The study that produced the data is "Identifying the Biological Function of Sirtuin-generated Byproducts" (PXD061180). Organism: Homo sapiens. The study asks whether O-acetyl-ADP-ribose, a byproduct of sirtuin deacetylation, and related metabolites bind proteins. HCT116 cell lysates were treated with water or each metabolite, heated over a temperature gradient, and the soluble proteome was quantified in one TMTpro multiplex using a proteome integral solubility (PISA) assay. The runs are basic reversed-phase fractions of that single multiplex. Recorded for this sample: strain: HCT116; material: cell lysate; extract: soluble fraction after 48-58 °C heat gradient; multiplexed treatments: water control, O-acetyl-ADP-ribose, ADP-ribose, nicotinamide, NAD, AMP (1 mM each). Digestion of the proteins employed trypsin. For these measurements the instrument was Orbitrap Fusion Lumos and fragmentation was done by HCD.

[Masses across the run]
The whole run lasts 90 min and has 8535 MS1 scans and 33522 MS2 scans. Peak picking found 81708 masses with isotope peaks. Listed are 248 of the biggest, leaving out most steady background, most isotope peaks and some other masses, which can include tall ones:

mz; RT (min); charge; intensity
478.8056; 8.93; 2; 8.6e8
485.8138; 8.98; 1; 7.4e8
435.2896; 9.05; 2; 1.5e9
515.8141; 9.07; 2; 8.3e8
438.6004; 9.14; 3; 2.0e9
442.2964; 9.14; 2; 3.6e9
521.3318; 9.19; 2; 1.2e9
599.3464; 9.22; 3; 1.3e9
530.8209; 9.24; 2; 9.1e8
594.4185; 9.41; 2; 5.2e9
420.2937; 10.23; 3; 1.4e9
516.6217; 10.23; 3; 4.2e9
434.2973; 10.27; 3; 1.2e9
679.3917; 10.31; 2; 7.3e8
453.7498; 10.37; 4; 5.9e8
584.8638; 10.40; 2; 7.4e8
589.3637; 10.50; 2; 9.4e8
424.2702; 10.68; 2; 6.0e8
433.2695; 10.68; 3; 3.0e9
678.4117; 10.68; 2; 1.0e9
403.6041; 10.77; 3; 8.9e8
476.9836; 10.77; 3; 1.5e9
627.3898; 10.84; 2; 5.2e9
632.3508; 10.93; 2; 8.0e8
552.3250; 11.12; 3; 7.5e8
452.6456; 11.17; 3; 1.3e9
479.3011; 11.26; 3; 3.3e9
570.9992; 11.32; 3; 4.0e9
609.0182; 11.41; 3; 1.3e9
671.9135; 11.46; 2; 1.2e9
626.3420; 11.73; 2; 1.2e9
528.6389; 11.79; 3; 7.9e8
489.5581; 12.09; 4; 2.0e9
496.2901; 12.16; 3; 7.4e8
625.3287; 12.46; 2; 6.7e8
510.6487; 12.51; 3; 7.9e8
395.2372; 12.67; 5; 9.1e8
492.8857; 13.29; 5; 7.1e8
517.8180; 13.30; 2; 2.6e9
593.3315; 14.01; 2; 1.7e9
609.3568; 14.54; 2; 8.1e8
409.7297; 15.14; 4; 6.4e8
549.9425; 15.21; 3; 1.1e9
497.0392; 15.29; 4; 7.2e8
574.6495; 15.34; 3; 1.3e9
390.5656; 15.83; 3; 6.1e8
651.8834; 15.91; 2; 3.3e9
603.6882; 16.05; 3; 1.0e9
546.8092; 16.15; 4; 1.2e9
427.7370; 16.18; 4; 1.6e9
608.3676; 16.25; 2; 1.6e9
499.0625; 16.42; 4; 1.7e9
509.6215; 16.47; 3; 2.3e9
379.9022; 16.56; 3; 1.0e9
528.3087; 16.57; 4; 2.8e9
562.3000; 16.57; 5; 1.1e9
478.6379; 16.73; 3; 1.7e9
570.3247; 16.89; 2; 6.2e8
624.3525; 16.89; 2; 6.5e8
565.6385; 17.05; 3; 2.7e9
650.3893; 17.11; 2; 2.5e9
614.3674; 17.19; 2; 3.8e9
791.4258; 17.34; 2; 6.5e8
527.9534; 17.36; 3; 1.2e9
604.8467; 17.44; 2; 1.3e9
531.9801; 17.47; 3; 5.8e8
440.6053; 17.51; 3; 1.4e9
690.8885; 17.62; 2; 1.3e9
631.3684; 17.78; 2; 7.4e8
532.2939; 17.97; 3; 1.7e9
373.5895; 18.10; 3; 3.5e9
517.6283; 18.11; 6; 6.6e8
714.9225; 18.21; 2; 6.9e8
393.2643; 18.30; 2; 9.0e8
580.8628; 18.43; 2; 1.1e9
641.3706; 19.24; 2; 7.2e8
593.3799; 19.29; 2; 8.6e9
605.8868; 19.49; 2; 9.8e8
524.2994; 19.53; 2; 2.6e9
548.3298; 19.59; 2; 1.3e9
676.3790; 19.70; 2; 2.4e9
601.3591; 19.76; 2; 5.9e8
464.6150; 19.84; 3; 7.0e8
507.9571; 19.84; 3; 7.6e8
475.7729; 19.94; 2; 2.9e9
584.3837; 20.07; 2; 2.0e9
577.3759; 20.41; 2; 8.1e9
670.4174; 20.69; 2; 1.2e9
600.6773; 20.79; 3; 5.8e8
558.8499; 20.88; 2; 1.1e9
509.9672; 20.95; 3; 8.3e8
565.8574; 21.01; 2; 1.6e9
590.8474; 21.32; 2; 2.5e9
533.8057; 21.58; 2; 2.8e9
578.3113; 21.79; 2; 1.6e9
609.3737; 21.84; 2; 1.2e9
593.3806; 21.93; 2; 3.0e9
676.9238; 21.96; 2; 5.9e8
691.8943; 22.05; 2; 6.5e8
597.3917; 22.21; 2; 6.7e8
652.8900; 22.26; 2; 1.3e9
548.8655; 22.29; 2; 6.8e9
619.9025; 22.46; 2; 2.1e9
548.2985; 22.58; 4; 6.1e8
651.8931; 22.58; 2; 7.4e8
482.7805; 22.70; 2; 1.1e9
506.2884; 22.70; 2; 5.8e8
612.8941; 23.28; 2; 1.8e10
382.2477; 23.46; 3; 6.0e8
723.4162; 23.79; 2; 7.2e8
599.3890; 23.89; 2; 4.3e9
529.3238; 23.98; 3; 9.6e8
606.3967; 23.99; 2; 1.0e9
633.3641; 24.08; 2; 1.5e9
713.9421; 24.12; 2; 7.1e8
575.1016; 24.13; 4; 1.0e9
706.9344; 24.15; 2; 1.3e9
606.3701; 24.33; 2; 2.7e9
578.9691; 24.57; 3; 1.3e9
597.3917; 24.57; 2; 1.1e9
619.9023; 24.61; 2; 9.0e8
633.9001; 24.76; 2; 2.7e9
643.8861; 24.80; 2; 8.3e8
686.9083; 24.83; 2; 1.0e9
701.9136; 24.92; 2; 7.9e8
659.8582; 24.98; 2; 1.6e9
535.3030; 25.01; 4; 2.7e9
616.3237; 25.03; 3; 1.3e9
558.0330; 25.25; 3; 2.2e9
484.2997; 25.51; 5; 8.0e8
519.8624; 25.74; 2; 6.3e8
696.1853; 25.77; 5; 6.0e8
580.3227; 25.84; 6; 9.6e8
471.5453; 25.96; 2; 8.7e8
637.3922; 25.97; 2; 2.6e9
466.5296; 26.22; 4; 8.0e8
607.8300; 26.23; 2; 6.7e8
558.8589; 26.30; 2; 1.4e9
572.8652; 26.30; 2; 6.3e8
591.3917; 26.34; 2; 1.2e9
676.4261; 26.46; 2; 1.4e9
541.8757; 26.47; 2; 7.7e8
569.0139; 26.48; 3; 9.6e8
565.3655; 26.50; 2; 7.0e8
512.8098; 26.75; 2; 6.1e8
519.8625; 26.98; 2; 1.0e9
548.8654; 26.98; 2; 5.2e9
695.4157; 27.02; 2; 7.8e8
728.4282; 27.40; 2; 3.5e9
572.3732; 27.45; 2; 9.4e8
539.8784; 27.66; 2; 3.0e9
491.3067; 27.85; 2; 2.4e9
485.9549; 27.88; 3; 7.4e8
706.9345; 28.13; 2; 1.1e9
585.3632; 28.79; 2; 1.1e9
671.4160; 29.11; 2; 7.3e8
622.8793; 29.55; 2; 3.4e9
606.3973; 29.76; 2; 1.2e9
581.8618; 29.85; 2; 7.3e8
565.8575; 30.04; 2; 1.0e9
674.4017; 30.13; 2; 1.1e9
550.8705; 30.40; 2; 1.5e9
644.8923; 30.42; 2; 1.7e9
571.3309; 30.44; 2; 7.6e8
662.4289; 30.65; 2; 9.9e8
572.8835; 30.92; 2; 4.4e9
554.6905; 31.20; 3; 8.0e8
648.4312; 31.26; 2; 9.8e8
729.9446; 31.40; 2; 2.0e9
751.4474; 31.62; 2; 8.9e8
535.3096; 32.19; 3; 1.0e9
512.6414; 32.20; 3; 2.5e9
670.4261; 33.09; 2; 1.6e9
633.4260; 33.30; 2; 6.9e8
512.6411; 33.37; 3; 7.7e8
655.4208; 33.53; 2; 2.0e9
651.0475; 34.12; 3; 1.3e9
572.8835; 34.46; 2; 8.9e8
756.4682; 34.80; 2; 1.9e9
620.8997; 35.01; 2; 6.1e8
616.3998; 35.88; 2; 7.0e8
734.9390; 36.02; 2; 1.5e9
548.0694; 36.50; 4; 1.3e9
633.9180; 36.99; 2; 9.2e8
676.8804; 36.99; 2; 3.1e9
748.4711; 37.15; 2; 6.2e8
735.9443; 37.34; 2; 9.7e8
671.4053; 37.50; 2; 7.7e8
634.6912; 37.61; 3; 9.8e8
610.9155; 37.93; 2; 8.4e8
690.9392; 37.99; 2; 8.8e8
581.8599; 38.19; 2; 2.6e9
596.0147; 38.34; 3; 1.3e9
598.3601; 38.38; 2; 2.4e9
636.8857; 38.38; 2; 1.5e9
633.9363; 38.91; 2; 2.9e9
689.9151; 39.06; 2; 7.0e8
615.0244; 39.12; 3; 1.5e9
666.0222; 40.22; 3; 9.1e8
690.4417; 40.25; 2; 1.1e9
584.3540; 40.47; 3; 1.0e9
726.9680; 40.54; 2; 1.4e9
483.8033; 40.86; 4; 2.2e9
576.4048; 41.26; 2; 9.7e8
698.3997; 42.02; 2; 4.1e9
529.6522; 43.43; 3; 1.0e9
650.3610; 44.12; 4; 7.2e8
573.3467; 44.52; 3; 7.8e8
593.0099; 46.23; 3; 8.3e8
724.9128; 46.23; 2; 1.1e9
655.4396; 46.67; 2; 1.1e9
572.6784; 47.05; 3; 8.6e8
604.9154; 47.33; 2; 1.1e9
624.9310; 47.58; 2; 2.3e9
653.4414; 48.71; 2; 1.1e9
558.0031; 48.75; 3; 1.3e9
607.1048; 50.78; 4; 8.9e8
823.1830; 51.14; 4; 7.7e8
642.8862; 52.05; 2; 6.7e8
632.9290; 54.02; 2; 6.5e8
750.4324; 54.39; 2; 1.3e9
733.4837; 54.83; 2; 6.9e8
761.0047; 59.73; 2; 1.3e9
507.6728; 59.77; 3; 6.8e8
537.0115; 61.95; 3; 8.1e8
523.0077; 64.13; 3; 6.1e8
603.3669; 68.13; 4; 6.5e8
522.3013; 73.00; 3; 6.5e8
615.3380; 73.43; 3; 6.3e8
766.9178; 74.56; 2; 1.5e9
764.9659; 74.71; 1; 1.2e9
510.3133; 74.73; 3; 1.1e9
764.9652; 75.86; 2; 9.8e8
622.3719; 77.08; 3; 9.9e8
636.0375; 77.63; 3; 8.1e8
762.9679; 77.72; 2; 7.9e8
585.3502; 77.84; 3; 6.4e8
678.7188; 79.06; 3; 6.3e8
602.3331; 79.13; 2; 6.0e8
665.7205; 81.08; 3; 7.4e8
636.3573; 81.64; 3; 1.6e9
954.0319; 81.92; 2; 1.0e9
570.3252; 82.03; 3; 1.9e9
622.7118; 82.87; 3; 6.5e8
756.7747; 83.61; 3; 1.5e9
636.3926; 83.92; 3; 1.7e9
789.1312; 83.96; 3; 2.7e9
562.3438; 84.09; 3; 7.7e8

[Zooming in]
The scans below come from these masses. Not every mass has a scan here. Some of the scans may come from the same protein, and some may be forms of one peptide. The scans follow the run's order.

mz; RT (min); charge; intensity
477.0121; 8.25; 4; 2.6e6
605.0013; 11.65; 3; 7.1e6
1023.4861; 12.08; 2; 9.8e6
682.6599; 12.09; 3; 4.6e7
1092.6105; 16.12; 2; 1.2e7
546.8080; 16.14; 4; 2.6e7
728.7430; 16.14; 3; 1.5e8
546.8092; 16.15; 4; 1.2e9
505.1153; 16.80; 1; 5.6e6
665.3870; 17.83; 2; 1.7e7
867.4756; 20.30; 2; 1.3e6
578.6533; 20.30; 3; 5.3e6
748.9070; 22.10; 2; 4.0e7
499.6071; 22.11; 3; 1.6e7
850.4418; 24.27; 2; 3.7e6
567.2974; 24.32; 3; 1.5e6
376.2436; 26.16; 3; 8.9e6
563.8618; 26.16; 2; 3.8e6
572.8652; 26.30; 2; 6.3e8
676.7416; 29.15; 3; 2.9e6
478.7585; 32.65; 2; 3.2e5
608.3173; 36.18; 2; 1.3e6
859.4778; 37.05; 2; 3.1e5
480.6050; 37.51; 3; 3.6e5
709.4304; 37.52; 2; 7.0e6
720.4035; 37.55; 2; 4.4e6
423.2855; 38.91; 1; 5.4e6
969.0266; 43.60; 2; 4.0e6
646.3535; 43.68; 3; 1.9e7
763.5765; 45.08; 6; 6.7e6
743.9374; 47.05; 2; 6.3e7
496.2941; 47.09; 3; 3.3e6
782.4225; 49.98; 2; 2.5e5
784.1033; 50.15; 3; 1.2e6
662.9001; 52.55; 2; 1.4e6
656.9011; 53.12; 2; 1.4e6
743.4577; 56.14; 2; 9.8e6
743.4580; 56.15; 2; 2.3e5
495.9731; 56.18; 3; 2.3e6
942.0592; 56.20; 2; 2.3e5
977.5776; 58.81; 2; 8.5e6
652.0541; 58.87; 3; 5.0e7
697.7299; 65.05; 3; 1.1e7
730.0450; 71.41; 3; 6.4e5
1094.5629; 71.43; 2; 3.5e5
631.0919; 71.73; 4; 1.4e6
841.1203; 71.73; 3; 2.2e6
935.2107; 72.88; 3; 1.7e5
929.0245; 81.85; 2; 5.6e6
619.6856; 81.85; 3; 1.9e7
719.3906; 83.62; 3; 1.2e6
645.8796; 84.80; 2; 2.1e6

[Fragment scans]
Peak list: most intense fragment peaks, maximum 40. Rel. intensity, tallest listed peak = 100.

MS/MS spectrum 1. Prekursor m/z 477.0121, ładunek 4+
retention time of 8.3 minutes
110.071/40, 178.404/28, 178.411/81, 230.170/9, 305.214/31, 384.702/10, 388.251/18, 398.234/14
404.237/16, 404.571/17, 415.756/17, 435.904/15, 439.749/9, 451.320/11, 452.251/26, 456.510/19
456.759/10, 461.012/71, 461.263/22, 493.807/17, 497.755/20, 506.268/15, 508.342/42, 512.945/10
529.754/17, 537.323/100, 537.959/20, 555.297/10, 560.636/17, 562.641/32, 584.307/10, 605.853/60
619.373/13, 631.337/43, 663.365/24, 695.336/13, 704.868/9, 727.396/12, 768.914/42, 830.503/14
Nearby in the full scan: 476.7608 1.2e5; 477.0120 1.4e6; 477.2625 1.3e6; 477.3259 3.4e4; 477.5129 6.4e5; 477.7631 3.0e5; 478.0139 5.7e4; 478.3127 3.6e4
Possible identities: {"[TMTpro]-M[Oxidation]QDHSRPPQGK[TMTpro]": "99%"}
What each peak is: 537.323 y7++; 461.012 precursor-CH4SO++++; 605.853 y8++; 631.337 b3-CH4SO; 508.342 y2; 110.071 Imm-H; 305.214 intact tag; 452.251 b1; 663.365 y9++; 461.263 precursor-CH4SO++++ isotope; 404.571 y8+++ isotope; 415.756 y5++; 493.807 y6++; 529.754 b6-NH3++; 404.237 y8+++; 830.503 y5; 619.373 y3-NH3; 695.336 b3; 727.396 y10++; 451.320 y1

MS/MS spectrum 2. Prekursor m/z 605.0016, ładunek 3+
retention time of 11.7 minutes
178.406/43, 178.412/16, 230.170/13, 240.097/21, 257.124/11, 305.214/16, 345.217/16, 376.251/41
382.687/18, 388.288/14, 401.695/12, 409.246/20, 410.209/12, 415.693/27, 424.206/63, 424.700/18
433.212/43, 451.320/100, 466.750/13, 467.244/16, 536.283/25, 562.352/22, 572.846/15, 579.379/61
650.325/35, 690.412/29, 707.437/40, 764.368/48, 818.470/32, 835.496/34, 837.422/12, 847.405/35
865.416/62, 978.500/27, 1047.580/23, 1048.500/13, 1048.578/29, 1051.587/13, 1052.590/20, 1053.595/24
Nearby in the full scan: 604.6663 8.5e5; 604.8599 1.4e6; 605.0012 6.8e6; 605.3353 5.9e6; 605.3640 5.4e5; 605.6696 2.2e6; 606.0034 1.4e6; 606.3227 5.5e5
Possible identities: unidentified

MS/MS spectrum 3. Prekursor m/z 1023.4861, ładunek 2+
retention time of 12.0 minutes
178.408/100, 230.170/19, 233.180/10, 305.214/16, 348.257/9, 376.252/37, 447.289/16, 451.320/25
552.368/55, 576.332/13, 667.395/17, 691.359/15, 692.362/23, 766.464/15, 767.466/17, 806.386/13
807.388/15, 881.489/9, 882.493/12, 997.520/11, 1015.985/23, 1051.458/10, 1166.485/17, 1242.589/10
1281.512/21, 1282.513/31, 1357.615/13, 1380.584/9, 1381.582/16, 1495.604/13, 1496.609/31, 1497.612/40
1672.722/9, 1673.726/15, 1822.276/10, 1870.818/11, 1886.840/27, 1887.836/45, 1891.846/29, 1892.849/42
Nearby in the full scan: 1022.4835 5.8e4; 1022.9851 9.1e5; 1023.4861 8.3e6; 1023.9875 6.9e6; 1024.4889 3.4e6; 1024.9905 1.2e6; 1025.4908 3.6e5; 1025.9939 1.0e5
Possible identities: {"[TMTpro]-AAEDDEDDDVDTK[TMTpro]": "99%"}
What each peak is: 552.368 y2; 376.252 b1; 451.320 y1; 667.395 y3; 447.289 b2; 305.214 intact tag; 691.359 b4; 766.464 y4; 806.386 b5; 576.332 b3; 348.257 a1; 881.489 y5

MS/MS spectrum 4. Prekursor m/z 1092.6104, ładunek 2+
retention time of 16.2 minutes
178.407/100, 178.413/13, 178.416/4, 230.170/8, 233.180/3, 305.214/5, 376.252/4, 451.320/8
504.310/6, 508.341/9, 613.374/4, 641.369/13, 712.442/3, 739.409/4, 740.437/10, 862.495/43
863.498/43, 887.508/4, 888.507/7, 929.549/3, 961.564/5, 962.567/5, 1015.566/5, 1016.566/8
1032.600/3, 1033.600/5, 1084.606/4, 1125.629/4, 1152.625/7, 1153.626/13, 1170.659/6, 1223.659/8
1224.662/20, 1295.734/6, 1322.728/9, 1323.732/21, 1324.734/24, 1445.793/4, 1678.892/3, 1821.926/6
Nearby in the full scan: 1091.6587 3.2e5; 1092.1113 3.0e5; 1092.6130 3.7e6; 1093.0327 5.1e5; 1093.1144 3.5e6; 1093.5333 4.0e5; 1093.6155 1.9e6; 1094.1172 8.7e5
Possible identities: {"[TMTpro]-AQHVFQHAVPQEGK[TMTpro]": "99%"}
What each peak is: 863.498 y5 isotope; 862.495 y5; 641.369 b3; 740.437 b4; 1322.728 b9; 508.341 y2; 1223.659 b8; 451.320 y1; 1152.625 b7; 504.310 b2; 1015.566 b6; 962.567 y6 isotope; 961.564 y6; 305.214 intact tag; 887.508 b5; 376.252 b1; 613.374 a3; 712.442 a4; 1032.600 y7

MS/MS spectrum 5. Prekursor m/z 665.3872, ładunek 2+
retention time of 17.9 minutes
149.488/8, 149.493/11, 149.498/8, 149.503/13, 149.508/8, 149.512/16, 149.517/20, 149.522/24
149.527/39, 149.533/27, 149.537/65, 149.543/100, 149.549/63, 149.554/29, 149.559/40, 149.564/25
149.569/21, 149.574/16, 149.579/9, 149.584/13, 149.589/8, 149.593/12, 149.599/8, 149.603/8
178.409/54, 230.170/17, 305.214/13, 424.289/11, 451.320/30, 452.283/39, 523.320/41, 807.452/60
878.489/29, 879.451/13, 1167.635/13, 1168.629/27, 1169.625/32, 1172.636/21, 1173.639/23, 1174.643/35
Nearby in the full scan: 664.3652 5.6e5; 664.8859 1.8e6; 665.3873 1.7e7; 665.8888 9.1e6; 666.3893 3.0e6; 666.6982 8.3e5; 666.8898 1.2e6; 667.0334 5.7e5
Possible identities: {"[TMTpro]-FAPSGDK[TMTpro]": "85%"}
What each peak is: 807.452 y5; 523.320 b2; 452.283 b1; 451.320 y1; 878.489 y6; 305.214 intact tag; 879.451 b6; 424.289 a1

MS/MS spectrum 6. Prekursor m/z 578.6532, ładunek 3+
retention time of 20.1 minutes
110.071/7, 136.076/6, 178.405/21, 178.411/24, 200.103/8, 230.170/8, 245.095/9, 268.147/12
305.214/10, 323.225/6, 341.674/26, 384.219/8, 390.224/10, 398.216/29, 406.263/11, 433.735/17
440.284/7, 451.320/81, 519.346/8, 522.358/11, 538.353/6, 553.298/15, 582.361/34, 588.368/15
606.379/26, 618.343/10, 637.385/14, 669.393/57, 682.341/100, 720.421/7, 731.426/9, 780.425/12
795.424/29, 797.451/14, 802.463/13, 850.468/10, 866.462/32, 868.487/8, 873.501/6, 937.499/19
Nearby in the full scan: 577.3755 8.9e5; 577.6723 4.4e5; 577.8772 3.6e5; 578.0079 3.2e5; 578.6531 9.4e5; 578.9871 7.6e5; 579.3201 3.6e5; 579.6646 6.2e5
Possible identities: {"[TMTpro]-TM[Oxidation]ELAAQSMK[TMTpro]": "99%"}
What each peak is: 682.341 b3; 451.320 y1; 669.393 y3; 582.361 y2; 866.462 b5; 795.424 b4; 937.499 b6; 553.298 b2; 797.451 y4; 802.463 b5-CH4SO; 780.425 y4-NH3; 406.263 b1; 618.343 b3-CH4SO; 390.224 y4-H2O++; 305.214 intact tag; 731.426 b4-CH4SO; 200.103 internal AQ; 868.487 y5; 873.501 b6-CH4SO

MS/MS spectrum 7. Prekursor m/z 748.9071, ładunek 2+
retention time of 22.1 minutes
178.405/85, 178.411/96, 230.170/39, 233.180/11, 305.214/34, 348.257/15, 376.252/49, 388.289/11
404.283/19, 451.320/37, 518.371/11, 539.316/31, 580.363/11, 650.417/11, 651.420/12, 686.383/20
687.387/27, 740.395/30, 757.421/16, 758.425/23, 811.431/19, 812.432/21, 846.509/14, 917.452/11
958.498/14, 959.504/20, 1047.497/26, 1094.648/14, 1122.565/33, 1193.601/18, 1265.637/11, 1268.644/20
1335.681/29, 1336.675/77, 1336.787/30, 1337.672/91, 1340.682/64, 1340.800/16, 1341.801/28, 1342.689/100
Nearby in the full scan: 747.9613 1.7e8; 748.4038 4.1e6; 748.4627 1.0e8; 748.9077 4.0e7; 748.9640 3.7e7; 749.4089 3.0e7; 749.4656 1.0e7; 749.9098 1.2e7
Possible identities: {"[TMTpro]-AYFAC[Carbamidomethyl]EK[TMTpro]": "99%"}
What each peak is: 376.252 b1; 451.320 y1; 305.214 intact tag; 539.316 b2; 740.395 y3; 686.383 b3; 811.431 y4; 757.421 b4; 348.257 a1; 958.498 y5; 917.452 b5; 580.363 y2

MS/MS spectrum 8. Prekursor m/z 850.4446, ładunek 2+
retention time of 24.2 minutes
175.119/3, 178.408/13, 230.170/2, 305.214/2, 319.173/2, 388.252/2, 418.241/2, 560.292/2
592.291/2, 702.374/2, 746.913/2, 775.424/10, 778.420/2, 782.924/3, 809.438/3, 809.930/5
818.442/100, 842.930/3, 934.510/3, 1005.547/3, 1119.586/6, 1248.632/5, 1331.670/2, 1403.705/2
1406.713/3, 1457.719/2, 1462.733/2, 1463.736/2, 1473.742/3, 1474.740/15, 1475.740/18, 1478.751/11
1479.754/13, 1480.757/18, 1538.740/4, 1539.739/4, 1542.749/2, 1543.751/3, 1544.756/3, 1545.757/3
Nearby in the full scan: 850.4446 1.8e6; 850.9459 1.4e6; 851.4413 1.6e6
Possible identities: {"[TMTpro]-M[Oxidation]ENAGVNFVVSGR": "90%"}
What each peak is: 818.442 precursor-CH4SO++; 1119.586 y11; 1248.632 y12; 1005.547 y10; 934.510 y9; 175.119 y1; 418.241 y4; 778.420 y7; 319.173 y3; 702.374 b4-CH4SO; 305.214 intact tag

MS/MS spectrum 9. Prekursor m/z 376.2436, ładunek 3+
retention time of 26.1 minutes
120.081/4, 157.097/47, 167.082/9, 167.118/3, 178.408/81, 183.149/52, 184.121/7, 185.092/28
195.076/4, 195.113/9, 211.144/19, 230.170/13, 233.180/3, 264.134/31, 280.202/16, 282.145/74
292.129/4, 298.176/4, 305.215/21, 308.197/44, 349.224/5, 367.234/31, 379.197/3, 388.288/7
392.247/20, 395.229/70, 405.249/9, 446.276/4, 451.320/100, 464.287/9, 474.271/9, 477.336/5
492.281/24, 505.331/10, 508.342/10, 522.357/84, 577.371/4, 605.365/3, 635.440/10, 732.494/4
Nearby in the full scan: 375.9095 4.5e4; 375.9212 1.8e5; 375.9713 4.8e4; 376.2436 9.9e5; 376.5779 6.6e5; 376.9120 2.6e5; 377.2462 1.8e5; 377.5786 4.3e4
Possible identities: {"SPPIPLAK[TMTpro]": "99%"}
What each peak is: 451.320 y1; 522.357 y2; 282.145 b3; 395.229 b4; 183.149 internal PI-CO; 157.097 a2; 308.197 internal PPI; 264.134 b3-H2O; 367.234 a4; 185.092 b2; 492.281 b5; 305.215 intact tag; 211.144 internal PI; 635.440 y3; 505.331 y2-NH3; 195.113 internal PP; 474.271 b5-H2O; 167.082 b2-H2O; 405.249 internal PPIP; 464.287 a5; 732.494 y4; 577.371 a6; 605.365 b6; 167.118 internal PP-CO

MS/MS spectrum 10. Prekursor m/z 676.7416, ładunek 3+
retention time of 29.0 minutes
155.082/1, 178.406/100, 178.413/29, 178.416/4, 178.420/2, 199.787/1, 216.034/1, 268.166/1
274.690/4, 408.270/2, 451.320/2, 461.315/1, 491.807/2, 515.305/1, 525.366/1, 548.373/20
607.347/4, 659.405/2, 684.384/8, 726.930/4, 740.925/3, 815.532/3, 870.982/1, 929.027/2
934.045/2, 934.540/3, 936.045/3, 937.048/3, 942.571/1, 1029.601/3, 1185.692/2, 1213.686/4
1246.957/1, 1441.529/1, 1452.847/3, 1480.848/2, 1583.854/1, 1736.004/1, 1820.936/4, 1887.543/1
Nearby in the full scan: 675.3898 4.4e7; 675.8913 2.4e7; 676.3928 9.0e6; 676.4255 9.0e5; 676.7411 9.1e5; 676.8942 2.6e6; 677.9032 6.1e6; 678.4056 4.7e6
Possible identities: {"[TMTpro]-RPSLPSSPSPGLPK[TMTpro]": "99%"}
What each peak is: 548.373 y2; 684.384 b11++; 607.347 b9++; 726.930 y12-H2O++; 274.690 y2++; 1213.686 b9; 1029.601 b7; 815.532 y5; 1452.847 y12-H2O; 740.925 b12++; 1185.692 a9; 1480.848 b12; 451.320 y1; 408.270 y5++; 268.166 internal PGL; 942.571 b6; 515.305 b7++; 461.315 b1

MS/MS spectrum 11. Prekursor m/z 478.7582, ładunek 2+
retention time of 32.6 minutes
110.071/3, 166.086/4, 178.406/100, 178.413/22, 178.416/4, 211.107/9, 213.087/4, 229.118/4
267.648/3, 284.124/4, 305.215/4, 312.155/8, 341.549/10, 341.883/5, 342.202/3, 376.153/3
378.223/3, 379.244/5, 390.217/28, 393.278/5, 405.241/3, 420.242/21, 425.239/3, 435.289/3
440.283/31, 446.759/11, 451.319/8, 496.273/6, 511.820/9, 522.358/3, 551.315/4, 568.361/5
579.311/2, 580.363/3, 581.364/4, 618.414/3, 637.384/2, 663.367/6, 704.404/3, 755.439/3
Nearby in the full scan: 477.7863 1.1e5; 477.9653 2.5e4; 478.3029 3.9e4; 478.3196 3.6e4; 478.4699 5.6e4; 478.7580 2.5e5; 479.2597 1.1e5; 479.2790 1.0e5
Possible identities: unknown

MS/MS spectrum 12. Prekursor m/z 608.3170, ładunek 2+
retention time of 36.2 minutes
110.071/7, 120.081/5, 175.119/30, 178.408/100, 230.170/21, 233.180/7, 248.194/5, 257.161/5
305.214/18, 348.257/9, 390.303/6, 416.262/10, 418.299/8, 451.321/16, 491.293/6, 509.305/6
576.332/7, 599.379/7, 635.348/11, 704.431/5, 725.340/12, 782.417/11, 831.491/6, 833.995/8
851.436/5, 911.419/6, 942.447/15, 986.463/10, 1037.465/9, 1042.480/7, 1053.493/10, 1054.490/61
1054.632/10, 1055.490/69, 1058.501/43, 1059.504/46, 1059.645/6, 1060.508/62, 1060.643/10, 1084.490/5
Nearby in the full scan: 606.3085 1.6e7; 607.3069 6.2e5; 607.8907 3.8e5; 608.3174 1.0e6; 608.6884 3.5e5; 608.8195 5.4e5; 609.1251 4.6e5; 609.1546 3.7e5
Possible identities: {"[TMTpro]-WGSFC[Carbamidomethyl]VR": "90%"}
What each peak is: 175.119 y1; 305.214 intact tag; 942.447 b5; 725.340 y6; 635.348 b3; 782.417 b4; 491.293 b1; 257.161 y2-NH3; 120.081 Imm-F

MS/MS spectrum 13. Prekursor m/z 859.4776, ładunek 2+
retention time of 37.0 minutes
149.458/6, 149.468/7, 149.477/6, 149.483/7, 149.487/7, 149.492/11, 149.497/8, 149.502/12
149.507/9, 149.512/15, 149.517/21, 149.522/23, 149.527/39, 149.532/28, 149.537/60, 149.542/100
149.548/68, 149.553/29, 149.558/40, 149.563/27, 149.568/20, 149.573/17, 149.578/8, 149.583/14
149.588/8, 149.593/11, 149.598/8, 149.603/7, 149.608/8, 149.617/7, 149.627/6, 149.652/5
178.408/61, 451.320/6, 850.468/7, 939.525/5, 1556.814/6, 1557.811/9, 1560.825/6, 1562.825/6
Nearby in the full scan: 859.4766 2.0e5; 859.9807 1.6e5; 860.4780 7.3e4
Possible identities: {"[TMTpro]-TMELAAQSMK[TMTpro]": "90%"}
What each peak is: 850.468 b5; 451.320 y1; 939.525 y6

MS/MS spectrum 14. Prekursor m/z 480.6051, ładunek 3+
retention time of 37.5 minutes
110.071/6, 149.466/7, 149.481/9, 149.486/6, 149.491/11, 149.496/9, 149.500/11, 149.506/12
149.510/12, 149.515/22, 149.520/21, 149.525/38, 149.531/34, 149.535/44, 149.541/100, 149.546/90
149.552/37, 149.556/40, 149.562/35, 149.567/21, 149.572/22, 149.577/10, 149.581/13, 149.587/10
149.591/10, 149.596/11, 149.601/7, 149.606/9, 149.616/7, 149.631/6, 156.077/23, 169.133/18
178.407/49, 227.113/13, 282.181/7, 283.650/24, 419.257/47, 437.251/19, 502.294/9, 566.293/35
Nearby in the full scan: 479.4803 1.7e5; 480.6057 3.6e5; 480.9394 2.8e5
Possible identities: {"[TMTpro]-NM[Oxidation]PVQLPLAH": "99%"}
What each peak is: 419.257 b1; 566.293 b2; 156.077 y1; 437.251 y4; 227.113 y2; 502.294 b2-CH4SO; 110.071 Imm-H

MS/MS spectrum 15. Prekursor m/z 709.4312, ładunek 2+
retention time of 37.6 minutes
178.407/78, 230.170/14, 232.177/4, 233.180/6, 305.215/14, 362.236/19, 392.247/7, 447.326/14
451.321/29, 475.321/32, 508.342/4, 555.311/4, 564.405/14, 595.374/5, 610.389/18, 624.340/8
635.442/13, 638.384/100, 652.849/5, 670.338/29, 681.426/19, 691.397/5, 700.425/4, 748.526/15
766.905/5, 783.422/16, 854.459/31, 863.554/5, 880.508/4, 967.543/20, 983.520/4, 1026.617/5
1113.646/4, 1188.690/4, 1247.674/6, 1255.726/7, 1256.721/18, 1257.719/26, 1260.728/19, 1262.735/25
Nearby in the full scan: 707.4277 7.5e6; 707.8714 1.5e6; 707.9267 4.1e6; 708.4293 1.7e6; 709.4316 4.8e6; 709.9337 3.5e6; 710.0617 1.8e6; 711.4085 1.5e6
Possible identities: {"[TMTpro]-SYDLAIK[TMTpro]": "99%"}
What each peak is: 854.459 b5; 670.338 b3; 451.321 y1; 967.543 b6; 783.422 b4; 748.526 y4; 305.215 intact tag; 564.405 y2; 635.442 y3; 392.247 b1; 1026.617 y6; 863.554 y5; 700.425 precursor-H2O++; 555.311 b2

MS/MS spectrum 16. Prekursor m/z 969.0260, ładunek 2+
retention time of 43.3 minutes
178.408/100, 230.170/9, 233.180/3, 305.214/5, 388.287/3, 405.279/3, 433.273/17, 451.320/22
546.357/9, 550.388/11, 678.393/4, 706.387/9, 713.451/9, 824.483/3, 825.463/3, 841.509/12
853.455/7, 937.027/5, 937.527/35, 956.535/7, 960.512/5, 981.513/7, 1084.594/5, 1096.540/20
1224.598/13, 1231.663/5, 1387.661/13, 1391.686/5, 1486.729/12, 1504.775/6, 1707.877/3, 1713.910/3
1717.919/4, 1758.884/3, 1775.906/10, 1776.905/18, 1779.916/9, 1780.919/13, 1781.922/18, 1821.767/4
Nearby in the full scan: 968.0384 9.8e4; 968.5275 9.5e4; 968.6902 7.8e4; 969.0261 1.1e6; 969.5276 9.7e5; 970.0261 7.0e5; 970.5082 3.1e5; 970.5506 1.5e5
Possible identities: {"[TMTpro]-QLC[Carbamidomethyl]FQDQYVK[TMTpro]": "99%"}
What each peak is: 451.320 y1; 1096.540 b6; 433.273 b1; 1387.661 b8; 1224.598 b7; 841.509 y4; 1486.729 b9; 550.388 y2; 706.387 b3; 546.357 b2; 713.451 y3; 956.535 y5; 853.455 b4; 981.513 b5; 1504.775 y9; 1084.594 y6; 1231.663 y7; 960.512 precursor-NH3++; 305.214 intact tag; 1391.686 y8; 678.393 a3; 824.483 y4-NH3; 825.463 a4; 405.279 a1

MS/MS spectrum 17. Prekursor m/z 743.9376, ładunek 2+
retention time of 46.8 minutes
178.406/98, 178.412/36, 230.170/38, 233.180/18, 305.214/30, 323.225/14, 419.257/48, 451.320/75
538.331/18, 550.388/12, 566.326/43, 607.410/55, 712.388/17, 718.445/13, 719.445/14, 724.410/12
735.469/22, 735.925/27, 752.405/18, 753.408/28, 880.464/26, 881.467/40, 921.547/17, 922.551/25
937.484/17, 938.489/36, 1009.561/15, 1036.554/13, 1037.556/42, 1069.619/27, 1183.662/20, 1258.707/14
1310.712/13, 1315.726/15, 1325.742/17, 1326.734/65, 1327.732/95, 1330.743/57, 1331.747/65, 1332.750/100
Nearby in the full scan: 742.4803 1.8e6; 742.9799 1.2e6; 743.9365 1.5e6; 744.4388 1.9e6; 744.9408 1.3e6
Possible identities: {"[TMTpro]-NFWQGVK[TMTpro]": "99%"}
What each peak is: 451.320 y1; 607.410 y3; 419.257 b1; 566.326 b2; 305.214 intact tag; 880.464 b4; 735.469 y4; 538.331 a2; 752.405 b3; 937.484 b5; 921.547 y5; 1036.554 b6; 718.445 y4-NH3; 724.410 a3; 550.388 y2

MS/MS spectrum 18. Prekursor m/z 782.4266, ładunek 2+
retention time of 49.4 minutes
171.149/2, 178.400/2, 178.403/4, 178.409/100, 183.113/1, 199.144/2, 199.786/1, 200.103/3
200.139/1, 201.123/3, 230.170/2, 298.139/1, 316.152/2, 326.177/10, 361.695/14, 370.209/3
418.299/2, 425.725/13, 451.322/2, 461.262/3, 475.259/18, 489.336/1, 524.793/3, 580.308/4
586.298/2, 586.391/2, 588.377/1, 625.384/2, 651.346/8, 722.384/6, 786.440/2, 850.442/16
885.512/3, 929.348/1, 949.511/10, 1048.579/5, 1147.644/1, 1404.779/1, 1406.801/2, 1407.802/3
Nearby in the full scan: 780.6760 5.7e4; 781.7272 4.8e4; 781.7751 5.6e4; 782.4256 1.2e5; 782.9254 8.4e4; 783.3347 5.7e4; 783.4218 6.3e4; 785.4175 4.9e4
Possible identities: unidentified

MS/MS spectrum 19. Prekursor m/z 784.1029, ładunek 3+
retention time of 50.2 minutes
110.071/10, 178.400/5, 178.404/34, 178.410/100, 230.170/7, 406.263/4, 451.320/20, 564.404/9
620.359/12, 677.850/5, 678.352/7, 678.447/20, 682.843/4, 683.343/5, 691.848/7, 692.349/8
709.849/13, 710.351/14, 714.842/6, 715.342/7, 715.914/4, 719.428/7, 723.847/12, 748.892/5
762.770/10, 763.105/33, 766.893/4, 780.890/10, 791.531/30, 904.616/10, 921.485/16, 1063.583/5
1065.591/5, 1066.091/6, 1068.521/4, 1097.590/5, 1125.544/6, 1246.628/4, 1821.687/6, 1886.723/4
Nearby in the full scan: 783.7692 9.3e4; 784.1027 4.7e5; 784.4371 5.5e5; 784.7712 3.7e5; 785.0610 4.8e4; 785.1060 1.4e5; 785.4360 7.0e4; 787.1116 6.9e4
Possible identities: {"[TMTpro]-TVDVSDM[Oxidation]GPSHIINIK[TMTpro]": "99%"}
What each peak is: 791.531 y4; 678.447 y3; 451.320 y1; 921.485 b6; 620.359 b3; 723.847 b11++; 110.071 Imm-H; 904.616 y5; 762.770 precursor-CH4SO+++; 564.404 y2; 715.342 b11-H2O++ isotope; 719.428 b4; 714.842 b11-H2O++; 1125.544 b8; 406.263 b1; 1068.521 b7

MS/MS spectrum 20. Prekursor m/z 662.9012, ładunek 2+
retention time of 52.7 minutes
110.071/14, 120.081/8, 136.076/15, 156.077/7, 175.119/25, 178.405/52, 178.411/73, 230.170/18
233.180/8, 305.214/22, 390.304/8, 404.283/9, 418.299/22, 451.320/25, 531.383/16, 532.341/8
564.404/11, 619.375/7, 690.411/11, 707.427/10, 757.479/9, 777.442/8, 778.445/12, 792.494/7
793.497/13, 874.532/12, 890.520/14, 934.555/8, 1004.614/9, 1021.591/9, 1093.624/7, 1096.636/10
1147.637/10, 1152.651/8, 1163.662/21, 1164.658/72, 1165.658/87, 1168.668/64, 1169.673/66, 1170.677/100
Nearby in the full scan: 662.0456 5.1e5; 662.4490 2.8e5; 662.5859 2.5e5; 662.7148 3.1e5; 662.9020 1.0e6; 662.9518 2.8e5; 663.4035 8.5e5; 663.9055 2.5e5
Possible identities: {"[TMTpro]-SQVGTLLFR": "80%", "[TMTpro]-VASGARRFR with an M+1 precursor": "10%"}
The fragments do not clearly separate these candidates.
What each peak is for the first candidate: 175.119 y1; 305.214 intact tag; 890.520 b6; 777.442 b5; 120.081 Imm-F; 619.375 b3

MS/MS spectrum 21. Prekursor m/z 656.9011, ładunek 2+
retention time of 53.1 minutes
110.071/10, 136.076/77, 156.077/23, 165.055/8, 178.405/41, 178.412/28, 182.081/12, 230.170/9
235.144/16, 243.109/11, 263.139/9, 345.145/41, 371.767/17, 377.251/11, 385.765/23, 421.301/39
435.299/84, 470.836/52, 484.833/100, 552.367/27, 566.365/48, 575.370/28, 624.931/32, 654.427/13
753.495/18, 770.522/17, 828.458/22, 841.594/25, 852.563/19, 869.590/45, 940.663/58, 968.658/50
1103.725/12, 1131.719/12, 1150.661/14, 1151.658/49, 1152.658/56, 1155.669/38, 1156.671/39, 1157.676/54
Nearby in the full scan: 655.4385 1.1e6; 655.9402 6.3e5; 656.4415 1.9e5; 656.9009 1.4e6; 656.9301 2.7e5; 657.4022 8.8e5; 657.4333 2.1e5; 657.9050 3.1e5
Possible identities: {"[TMTpro]-RPLVVVYY": "95%"}
What each peak is: 484.833 b6++; 435.299 b5++; 136.076 Imm-Y; 940.663 a6; 968.658 b6; 566.365 b7++; 869.590 b5; 345.145 y2; 841.594 a5; 385.765 b4++; 852.563 b5-NH3; 753.495 b4-NH3; 770.522 b4; 235.144 internal VY-CO; 654.427 b3-NH3; 1103.725 a7; 182.081 y1; 1131.719 b7; 377.251 b4-NH3++; 263.139 internal VY

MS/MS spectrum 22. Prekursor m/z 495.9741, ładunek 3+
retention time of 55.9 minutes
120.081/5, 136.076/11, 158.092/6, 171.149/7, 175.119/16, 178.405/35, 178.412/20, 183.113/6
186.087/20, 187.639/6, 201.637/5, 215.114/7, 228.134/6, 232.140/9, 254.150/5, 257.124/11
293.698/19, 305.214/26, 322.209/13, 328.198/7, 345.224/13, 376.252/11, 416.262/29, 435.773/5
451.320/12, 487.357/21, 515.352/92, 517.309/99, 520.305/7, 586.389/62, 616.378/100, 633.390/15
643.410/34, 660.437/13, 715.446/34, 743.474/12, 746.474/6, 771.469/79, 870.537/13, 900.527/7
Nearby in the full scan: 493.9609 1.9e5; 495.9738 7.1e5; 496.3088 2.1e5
Possible identities: {"[TMTpro]-PIAGQVVTALGR": "99%"}
What each peak is: 616.378 y6; 517.309 y5; 515.352 b2; 771.469 b5; 586.389 b3; 643.410 b4; 715.446 y7; 416.262 y4; 305.214 intact tag; 487.357 a2; 186.087 internal GQ; 175.119 y1; 870.537 b6; 345.224 y3; 743.474 a5; 257.124 internal AGQ; 232.140 y2; 328.198 y3-NH3; 215.114 y2-NH3; 900.527 y9; 158.092 y1-NH3; 228.134 internal QV

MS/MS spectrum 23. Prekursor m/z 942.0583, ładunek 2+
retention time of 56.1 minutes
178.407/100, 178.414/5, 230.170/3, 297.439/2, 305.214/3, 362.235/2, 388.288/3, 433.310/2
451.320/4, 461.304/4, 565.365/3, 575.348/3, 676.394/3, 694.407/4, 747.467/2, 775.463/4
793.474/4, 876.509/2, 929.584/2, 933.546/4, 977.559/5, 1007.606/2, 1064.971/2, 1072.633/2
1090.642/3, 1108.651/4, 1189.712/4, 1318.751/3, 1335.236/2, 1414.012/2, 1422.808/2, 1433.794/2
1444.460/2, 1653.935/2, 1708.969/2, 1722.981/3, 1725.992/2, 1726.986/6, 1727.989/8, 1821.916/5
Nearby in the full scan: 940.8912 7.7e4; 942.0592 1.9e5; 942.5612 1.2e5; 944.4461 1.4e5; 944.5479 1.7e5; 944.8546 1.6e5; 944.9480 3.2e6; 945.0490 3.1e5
Possible identities: {"[TMTpro]-GVNTVTTLVENK[TMTpro]": "99%"}
What each peak is: 977.559 b7; 1189.712 b9; 1108.651 y7; 451.320 y1; 933.546 precursor-NH3++; 793.474 y4; 694.407 y3; 775.463 b5; 461.304 b2; 676.394 b4; 565.365 y2; 1318.751 b10; 1090.642 b8; 305.214 intact tag; 575.348 b3; 433.310 a2; 1422.808 y10; 876.509 b6; 747.467 a5; 1072.633 b8-H2O; 362.235 b1; 1007.606 y6

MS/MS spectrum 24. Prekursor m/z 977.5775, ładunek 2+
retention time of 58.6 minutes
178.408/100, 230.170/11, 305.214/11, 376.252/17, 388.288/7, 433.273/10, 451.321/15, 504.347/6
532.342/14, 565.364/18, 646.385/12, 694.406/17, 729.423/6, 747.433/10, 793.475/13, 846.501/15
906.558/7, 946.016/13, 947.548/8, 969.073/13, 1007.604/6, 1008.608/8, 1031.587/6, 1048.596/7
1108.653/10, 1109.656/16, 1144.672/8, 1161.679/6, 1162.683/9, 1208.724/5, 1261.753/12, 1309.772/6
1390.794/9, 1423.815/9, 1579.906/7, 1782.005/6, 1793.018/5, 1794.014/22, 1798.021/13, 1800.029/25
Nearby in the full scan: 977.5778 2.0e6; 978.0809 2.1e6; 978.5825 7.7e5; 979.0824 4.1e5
Compared with scan 23, this peptide measures about 71.04 Da heavier. Shared peaks include scan 23's y1, y2, y3, y4, y6 and y7. Shifted by that mass: that scan's b1 to 433.273 (b2 here), b2 to 532.342 (b3 here), b3 to 646.385 (b4 here), b4 to 747.433 (b5 here), b5 to 846.501 (b6 here).
Possible identities: {"[TMTpro]-AGVNTVTTLVENK[TMTpro]": "99%"}
What each peak is: 565.364 y2; 694.406 y3; 376.252 b1; 451.321 y1; 846.501 b6; 532.342 b3; 793.475 y4; 969.073 precursor-NH3++; 646.385 b4; 305.214 intact tag; 747.433 b5; 1108.653 y7; 433.273 b2; 1162.683 b9 isotope; 947.548 b7; 906.558 y5; 1048.596 b8; 1161.679 b9; 1007.604 y6; 504.347 a3; 729.423 b5-H2O

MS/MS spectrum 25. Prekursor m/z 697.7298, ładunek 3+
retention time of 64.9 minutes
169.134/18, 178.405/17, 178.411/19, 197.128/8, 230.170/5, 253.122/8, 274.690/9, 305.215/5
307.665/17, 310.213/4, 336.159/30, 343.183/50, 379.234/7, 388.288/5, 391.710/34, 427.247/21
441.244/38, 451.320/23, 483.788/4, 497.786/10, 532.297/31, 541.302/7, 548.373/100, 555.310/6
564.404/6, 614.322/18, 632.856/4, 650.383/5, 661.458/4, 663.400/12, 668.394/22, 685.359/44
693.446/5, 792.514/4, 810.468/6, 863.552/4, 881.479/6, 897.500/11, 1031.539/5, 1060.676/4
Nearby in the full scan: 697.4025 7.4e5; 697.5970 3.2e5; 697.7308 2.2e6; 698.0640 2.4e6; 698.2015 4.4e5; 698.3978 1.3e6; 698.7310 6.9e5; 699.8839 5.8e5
Possible identities: {"[TMTpro]-GHDAPVLSLSFDPK[TMTpro]": "99%"}
What each peak is: 548.373 y2; 343.183 b4++; 685.359 b4; 441.244 b6++; 391.710 b5++; 532.297 b8-H2O++; 451.320 y1; 614.322 b3; 169.134 internal PV-CO; 307.665 b3++; 663.400 y3; 897.500 y5; 497.786 b7++; 274.690 y2++; 197.128 internal PV; 541.302 b8++; 881.479 b6; 810.468 y4; 305.215 intact tag; 310.213 internal PVL

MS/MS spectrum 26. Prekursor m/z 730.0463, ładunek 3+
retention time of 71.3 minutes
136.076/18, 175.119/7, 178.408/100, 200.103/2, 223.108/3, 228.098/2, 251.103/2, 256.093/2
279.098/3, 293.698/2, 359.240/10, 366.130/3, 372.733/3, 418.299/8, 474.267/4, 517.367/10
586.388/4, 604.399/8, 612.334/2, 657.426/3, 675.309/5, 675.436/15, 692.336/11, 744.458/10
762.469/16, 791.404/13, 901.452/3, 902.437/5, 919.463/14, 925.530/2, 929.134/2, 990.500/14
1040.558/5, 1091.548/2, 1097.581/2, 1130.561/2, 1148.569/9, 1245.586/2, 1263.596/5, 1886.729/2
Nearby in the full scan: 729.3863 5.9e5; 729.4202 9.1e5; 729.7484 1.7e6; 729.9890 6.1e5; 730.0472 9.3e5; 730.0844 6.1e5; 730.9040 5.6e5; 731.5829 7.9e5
Possible identities: {"[TMTpro]-LVSASYDGTAQVW[Dioxidation]DALR": "90%"}
What each peak is: 136.076 Imm-Y; 762.469 b5; 675.436 b4; 919.463 y7; 990.500 y8; 791.404 y6; 692.336 y5; 517.367 b2; 744.458 b5-H2O; 359.240 y3; 1148.569 y10; 418.299 b1; 604.399 b3; 175.119 y1; 902.437 y7-NH3; 1263.596 y11; 1040.558 b7; 675.309 y5-NH3; 586.388 b3-H2O; 474.267 y4; 279.098 internal YD; 657.426 b4-H2O; 223.108 internal SY-CO; 366.130 internal SYD; 901.452 y7-H2O; 1097.581 b8; 1091.548 y9; 925.530 b6; 1245.586 y11-H2O; 1130.561 y10-H2O; 200.103 internal AQ; 251.103 internal SY

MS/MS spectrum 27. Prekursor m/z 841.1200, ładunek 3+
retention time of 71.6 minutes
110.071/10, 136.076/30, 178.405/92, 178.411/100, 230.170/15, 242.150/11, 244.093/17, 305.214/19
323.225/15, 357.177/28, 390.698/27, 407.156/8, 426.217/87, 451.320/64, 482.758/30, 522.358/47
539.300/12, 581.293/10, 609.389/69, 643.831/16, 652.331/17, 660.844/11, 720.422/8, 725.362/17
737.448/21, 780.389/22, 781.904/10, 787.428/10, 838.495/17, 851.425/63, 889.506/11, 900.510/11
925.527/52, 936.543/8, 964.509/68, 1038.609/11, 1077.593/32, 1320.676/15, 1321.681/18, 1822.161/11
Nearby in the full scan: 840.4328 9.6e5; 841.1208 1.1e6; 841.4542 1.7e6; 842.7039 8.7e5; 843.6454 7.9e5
Possible identities: {"[TMTpro]-M[Oxidation]EAQALLQDYISTQSAK[TMTpro]": "99%"}
What each peak is: 609.389 y3; 964.509 b6; 451.320 y1; 851.425 b5; 925.527 y6; 522.358 y2; 1077.593 b7; 136.076 Imm-Y; 357.177 internal LQD; 780.389 b4; 737.448 y4; 305.214 intact tag; 1321.681 b9 isotope; 652.331 b3; 838.495 y5; 244.093 internal QD; 1320.676 b9; 900.510 b6-CH4SO; 1038.609 y7; 242.150 internal LQ; 787.428 b5-CH4SO; 581.293 b2; 720.422 y4-NH3; 407.156 internal QDY

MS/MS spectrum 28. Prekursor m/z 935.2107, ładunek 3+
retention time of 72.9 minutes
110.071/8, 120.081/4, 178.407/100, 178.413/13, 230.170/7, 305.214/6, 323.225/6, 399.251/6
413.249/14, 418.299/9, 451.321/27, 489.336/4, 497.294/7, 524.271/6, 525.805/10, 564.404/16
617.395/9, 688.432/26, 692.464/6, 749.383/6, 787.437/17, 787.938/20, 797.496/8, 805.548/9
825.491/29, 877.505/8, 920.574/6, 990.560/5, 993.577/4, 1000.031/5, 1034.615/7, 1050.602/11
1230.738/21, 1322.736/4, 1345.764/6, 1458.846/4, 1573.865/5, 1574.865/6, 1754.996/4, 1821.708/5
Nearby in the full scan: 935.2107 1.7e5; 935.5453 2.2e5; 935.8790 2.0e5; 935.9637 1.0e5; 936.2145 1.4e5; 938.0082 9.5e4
Possible identities: {"[TMTpro]-LAQAHPAGPPTLDPVNDLQLK[TMTpro]": "90%"}
What each peak is: 825.491 b5; 451.321 y1; 688.432 b4; 1230.738 y8; 787.938 b13++ isotope; 787.437 b13++; 564.404 y2; 413.249 b5++; 1050.602 b8; 525.805 b8++; 418.299 b1; 805.548 y4; 617.395 b3; 797.496 a5; 110.071 Imm-H; 877.505 y13++; 497.294 b7++; 1034.615 y6; 1574.865 b13 isotope; 692.464 y3; 524.271 internal PPTLD; 1345.764 b11; 305.214 intact tag; 920.574 y5; 1000.031 b17++; 1573.865 b13; 489.336 b2; 993.577 b7; 1458.846 b12

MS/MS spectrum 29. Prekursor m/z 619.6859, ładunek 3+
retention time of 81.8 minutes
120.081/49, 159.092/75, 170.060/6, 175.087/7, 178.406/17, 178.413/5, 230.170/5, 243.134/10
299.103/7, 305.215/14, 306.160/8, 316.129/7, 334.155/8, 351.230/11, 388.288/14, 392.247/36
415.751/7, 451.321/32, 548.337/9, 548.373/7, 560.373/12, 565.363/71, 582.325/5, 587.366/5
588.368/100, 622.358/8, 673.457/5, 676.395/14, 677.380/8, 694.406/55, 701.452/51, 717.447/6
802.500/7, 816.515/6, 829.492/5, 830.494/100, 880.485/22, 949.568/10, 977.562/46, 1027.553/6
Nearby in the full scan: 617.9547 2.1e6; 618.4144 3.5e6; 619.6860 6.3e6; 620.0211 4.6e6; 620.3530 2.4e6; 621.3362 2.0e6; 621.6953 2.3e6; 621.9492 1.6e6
Possible identities: {"[TMTpro]-SPVIEFWENK[TMTpro]": "99%"}
What each peak is: 830.494 b5; 588.368 b3; 159.092 Imm-W; 565.363 y2; 694.406 y3; 701.452 b4; 120.081 Imm-F; 977.562 b6; 392.247 b1; 451.321 y1; 880.485 y4; 676.395 y3-H2O; 305.215 intact tag; 560.373 a3; 949.568 a6; 243.134 internal IE; 548.337 y2-NH3; 306.160 internal FW-CO; 677.380 y3-NH3; 334.155 internal FW; 316.129 internal WE; 802.500 a5; 1027.553 y5; 673.457 a4

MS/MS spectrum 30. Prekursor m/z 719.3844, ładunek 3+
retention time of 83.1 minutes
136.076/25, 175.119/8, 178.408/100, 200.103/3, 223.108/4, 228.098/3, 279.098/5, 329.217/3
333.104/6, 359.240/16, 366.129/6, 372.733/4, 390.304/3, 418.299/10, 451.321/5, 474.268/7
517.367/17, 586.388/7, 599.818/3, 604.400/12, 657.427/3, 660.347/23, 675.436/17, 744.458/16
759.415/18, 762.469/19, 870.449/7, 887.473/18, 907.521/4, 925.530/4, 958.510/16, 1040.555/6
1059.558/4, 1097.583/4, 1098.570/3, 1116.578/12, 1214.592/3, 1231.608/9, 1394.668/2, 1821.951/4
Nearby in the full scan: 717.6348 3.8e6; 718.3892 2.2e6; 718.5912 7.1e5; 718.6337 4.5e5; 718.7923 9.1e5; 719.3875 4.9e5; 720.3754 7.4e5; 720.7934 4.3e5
Against scan 26, the neutral mass is about 31.99 Da lighter. The peaks in common include scan 26's b4, b5, b6, b7, b8, y1, y3 and y4. Shifted by that mass: scan 26's y5 to 660.347, y6 to 759.415, y7 to 887.473, y8 to 958.510, y9 to 1059.558.
Possible identities: {"[TMTpro]-LVSASYDGTAQVWDALR": "99%"}
What each peak is: 136.076 Imm-Y; 660.347 y5; 762.469 b5; 887.473 y7; 759.415 y6; 675.436 b4; 517.367 b2; 744.458 b5-H2O; 359.240 y3; 958.510 y8; 604.400 b3; 1116.578 y10; 418.299 b1; 1231.608 y11; 175.119 y1; 586.388 b3-H2O; 870.449 y7-NH3; 474.268 y4; 1040.555 b7; 366.129 internal SYD; 279.098 internal YD; 1059.558 y9; 907.521 b6-H2O; 925.530 b6; 1097.583 b8; 390.304 a1; 1098.570 y10-H2O; 200.103 internal AQ; 657.427 b4-H2O; 1394.668 y12

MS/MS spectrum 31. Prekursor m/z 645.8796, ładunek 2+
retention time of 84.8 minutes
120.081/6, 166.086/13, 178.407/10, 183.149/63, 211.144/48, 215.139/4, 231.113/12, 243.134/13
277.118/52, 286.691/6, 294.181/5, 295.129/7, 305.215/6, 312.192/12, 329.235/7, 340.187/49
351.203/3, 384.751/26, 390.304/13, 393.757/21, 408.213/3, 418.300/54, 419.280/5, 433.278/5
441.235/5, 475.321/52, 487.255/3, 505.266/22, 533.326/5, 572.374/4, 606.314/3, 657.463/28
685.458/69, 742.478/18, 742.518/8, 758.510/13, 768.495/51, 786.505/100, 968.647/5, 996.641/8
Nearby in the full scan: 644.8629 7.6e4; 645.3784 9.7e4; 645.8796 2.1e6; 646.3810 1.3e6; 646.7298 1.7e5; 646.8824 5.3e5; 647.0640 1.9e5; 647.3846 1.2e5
Possible identities: {"[TMTpro]-IGPITPLEF": "90%"}
What each peak is: 786.505 b5; 685.458 b4; 183.149 internal PI-CO; 418.300 b1; 277.118 y2-H2O; 475.321 b2; 768.495 b5-H2O; 340.187 internal PLE; 211.144 internal PI; 657.463 a4; 505.266 y4; 758.510 a5; 243.134 internal LE; 166.086 y1; 390.304 a1; 312.192 internal PIT; 996.641 b7; 295.129 y2; 305.215 intact tag; 120.081 Imm-F; 294.181 internal PIT-H2O; 441.235 internal TPLE; 968.647 a7; 572.374 b3; 215.139 internal IT; 487.255 y4-H2O; 408.213 y3; 606.314 y5

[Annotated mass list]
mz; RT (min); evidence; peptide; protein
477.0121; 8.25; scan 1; [TMTpro]-M[Oxidation]QDHSRPPQGK[TMTpro]; GEMIN5
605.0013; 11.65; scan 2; unknown; -
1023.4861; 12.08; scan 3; [TMTpro]-AAEDDEDDDVDTK[TMTpro]; PTMA
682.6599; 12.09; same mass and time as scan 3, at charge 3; [TMTpro]-AAEDDEDDDVDTK[TMTpro]; PTMA
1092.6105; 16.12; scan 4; [TMTpro]-AQHVFQHAVPQEGK[TMTpro]; BLMH
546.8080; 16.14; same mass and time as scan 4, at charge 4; [TMTpro]-AQHVFQHAVPQEGK[TMTpro]; BLMH
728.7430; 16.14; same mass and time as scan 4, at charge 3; [TMTpro]-AQHVFQHAVPQEGK[TMTpro]; BLMH
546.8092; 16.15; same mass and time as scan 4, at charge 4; [TMTpro]-AQHVFQHAVPQEGK[TMTpro]; BLMH
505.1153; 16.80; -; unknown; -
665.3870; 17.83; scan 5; [TMTpro]-FAPSGDK[TMTpro]; PDIA4
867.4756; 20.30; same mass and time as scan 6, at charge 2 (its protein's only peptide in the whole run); [TMTpro]-TM[Oxidation]ELAAQSMK[TMTpro]; CHMP4A (rests on one peptide)
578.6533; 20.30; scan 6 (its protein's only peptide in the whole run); [TMTpro]-TM[Oxidation]ELAAQSMK[TMTpro]; CHMP4A (rests on one peptide)
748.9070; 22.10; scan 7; [TMTpro]-AYFAC[Carbamidomethyl]EK[TMTpro]; RAD23A (or a close relative)
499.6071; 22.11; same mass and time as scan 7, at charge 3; [TMTpro]-AYFAC[Carbamidomethyl]EK[TMTpro]; RAD23A (or a close relative)
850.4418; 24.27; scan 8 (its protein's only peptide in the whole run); [TMTpro]-M[Oxidation]ENAGVNFVVSGR; TNRC6B (rests on one peptide)
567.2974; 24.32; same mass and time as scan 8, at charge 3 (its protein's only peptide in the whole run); [TMTpro]-M[Oxidation]ENAGVNFVVSGR; TNRC6B (rests on one peptide)
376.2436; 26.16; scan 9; SPPIPLAK[TMTpro]; PDIA4
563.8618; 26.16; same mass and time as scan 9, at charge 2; SPPIPLAK[TMTpro]; PDIA4
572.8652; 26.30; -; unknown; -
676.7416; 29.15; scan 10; [TMTpro]-RPSLPSSPSPGLPK[TMTpro]; TGFB1I1
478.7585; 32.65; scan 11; unknown; -
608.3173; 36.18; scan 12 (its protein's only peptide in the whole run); [TMTpro]-WGSFC[Carbamidomethyl]VR; NPC1 (rests on one peptide)
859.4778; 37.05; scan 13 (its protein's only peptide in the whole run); [TMTpro]-TMELAAQSMK[TMTpro]; CHMP4A (rests on one peptide)
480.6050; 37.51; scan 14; [TMTpro]-NM[Oxidation]PVQLPLAH; POLR3D
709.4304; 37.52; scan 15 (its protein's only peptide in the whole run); [TMTpro]-SYDLAIK[TMTpro]; FKBP8 (rests on one peptide)
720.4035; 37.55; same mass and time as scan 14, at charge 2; [TMTpro]-NM[Oxidation]PVQLPLAH; POLR3D
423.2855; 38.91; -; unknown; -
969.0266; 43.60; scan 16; [TMTpro]-QLC[Carbamidomethyl]FQDQYVK[TMTpro]; GEMIN5
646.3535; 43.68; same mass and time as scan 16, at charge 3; [TMTpro]-QLC[Carbamidomethyl]FQDQYVK[TMTpro]; GEMIN5
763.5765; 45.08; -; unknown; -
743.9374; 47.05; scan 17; [TMTpro]-NFWQGVK[TMTpro]; GEMIN5
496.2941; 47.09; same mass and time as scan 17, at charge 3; [TMTpro]-NFWQGVK[TMTpro]; GEMIN5
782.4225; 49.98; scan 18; unknown; -
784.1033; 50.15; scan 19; [TMTpro]-TVDVSDM[Oxidation]GPSHIINIK[TMTpro]; POLR3D
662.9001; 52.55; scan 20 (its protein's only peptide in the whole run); [TMTpro]-SQVGTLLFR (uncertain); CDC25B, if the peptide is right (rests on one peptide)
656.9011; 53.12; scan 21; [TMTpro]-RPLVVVYY; PDIA4
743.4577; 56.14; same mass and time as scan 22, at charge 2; [TMTpro]-PIAGQVVTALGR; TGFB1I1
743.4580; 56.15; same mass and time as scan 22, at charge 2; [TMTpro]-PIAGQVVTALGR; TGFB1I1
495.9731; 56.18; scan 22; [TMTpro]-PIAGQVVTALGR; TGFB1I1
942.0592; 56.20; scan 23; [TMTpro]-GVNTVTTLVENK[TMTpro]; RPL7A
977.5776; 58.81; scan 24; [TMTpro]-AGVNTVTTLVENK[TMTpro]; RPL7A
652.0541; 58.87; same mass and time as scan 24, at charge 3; [TMTpro]-AGVNTVTTLVENK[TMTpro]; RPL7A
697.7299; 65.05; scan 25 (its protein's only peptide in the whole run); [TMTpro]-GHDAPVLSLSFDPK[TMTpro]; WDHD1 (rests on one peptide)
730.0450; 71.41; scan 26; [TMTpro]-LVSASYDGTAQVW[Dioxidation]DALR; GEMIN5
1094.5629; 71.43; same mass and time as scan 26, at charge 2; [TMTpro]-LVSASYDGTAQVW[Dioxidation]DALR; GEMIN5
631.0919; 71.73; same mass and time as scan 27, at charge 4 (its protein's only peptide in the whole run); [TMTpro]-M[Oxidation]EAQALLQDYISTQSAK[TMTpro]; AARSD1 (rests on one peptide)
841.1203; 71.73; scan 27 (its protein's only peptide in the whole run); [TMTpro]-M[Oxidation]EAQALLQDYISTQSAK[TMTpro]; AARSD1 (rests on one peptide)
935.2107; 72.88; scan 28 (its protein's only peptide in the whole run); [TMTpro]-LAQAHPAGPPTLDPVNDLQLK[TMTpro]; SKIC2 (rests on one peptide)
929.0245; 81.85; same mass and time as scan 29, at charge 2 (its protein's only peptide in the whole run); [TMTpro]-SPVIEFWENK[TMTpro]; SLC6A8 (rests on one peptide)
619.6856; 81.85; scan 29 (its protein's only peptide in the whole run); [TMTpro]-SPVIEFWENK[TMTpro]; SLC6A8 (rests on one peptide)
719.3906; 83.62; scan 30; [TMTpro]-LVSASYDGTAQVWDALR; GEMIN5
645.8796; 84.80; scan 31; [TMTpro]-IGPITPLEF; BLMH

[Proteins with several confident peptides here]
- Scans 1, 16, 17, 26 and 30: 4 peptides of Gem-associated protein 5 (GEMIN5, Q8TEQ6). These scans cover residues 420-426, 655-671, 714-724 and 971-980 of its 1508 residues.
- Scans 4 and 31: 2 peptides of Bleomycin hydrolase (BLMH, Q13867). These scans cover residues 49-62 and 245-253 of its 455 residues.
- Scans 5, 9 and 21: 3 peptides of Protein disulfide-isomerase A4 (PDIA4, P13667). These scans cover residues 227-234, 412-419 and 605-611 of its 645 residues.
- Scans 10 and 22: 2 peptides of Transforming growth factor beta-1-induced transcript 1 protein (TGFB1I1, O43294). These scans cover residues 135-148 and 234-245 of its 461 residues.
- Scans 14 and 19: 2 peptides of DNA-directed RNA polymerase III subunit RPC4 (POLR3D, P05423). These scans cover residues 126-141 and 175-184 of its 398 residues.
- Scans 23 and 24: 2 peptides of Large ribosomal subunit protein eL8 (RPL7A, P62424). These scans cover residues 138-150 of its 266 residues.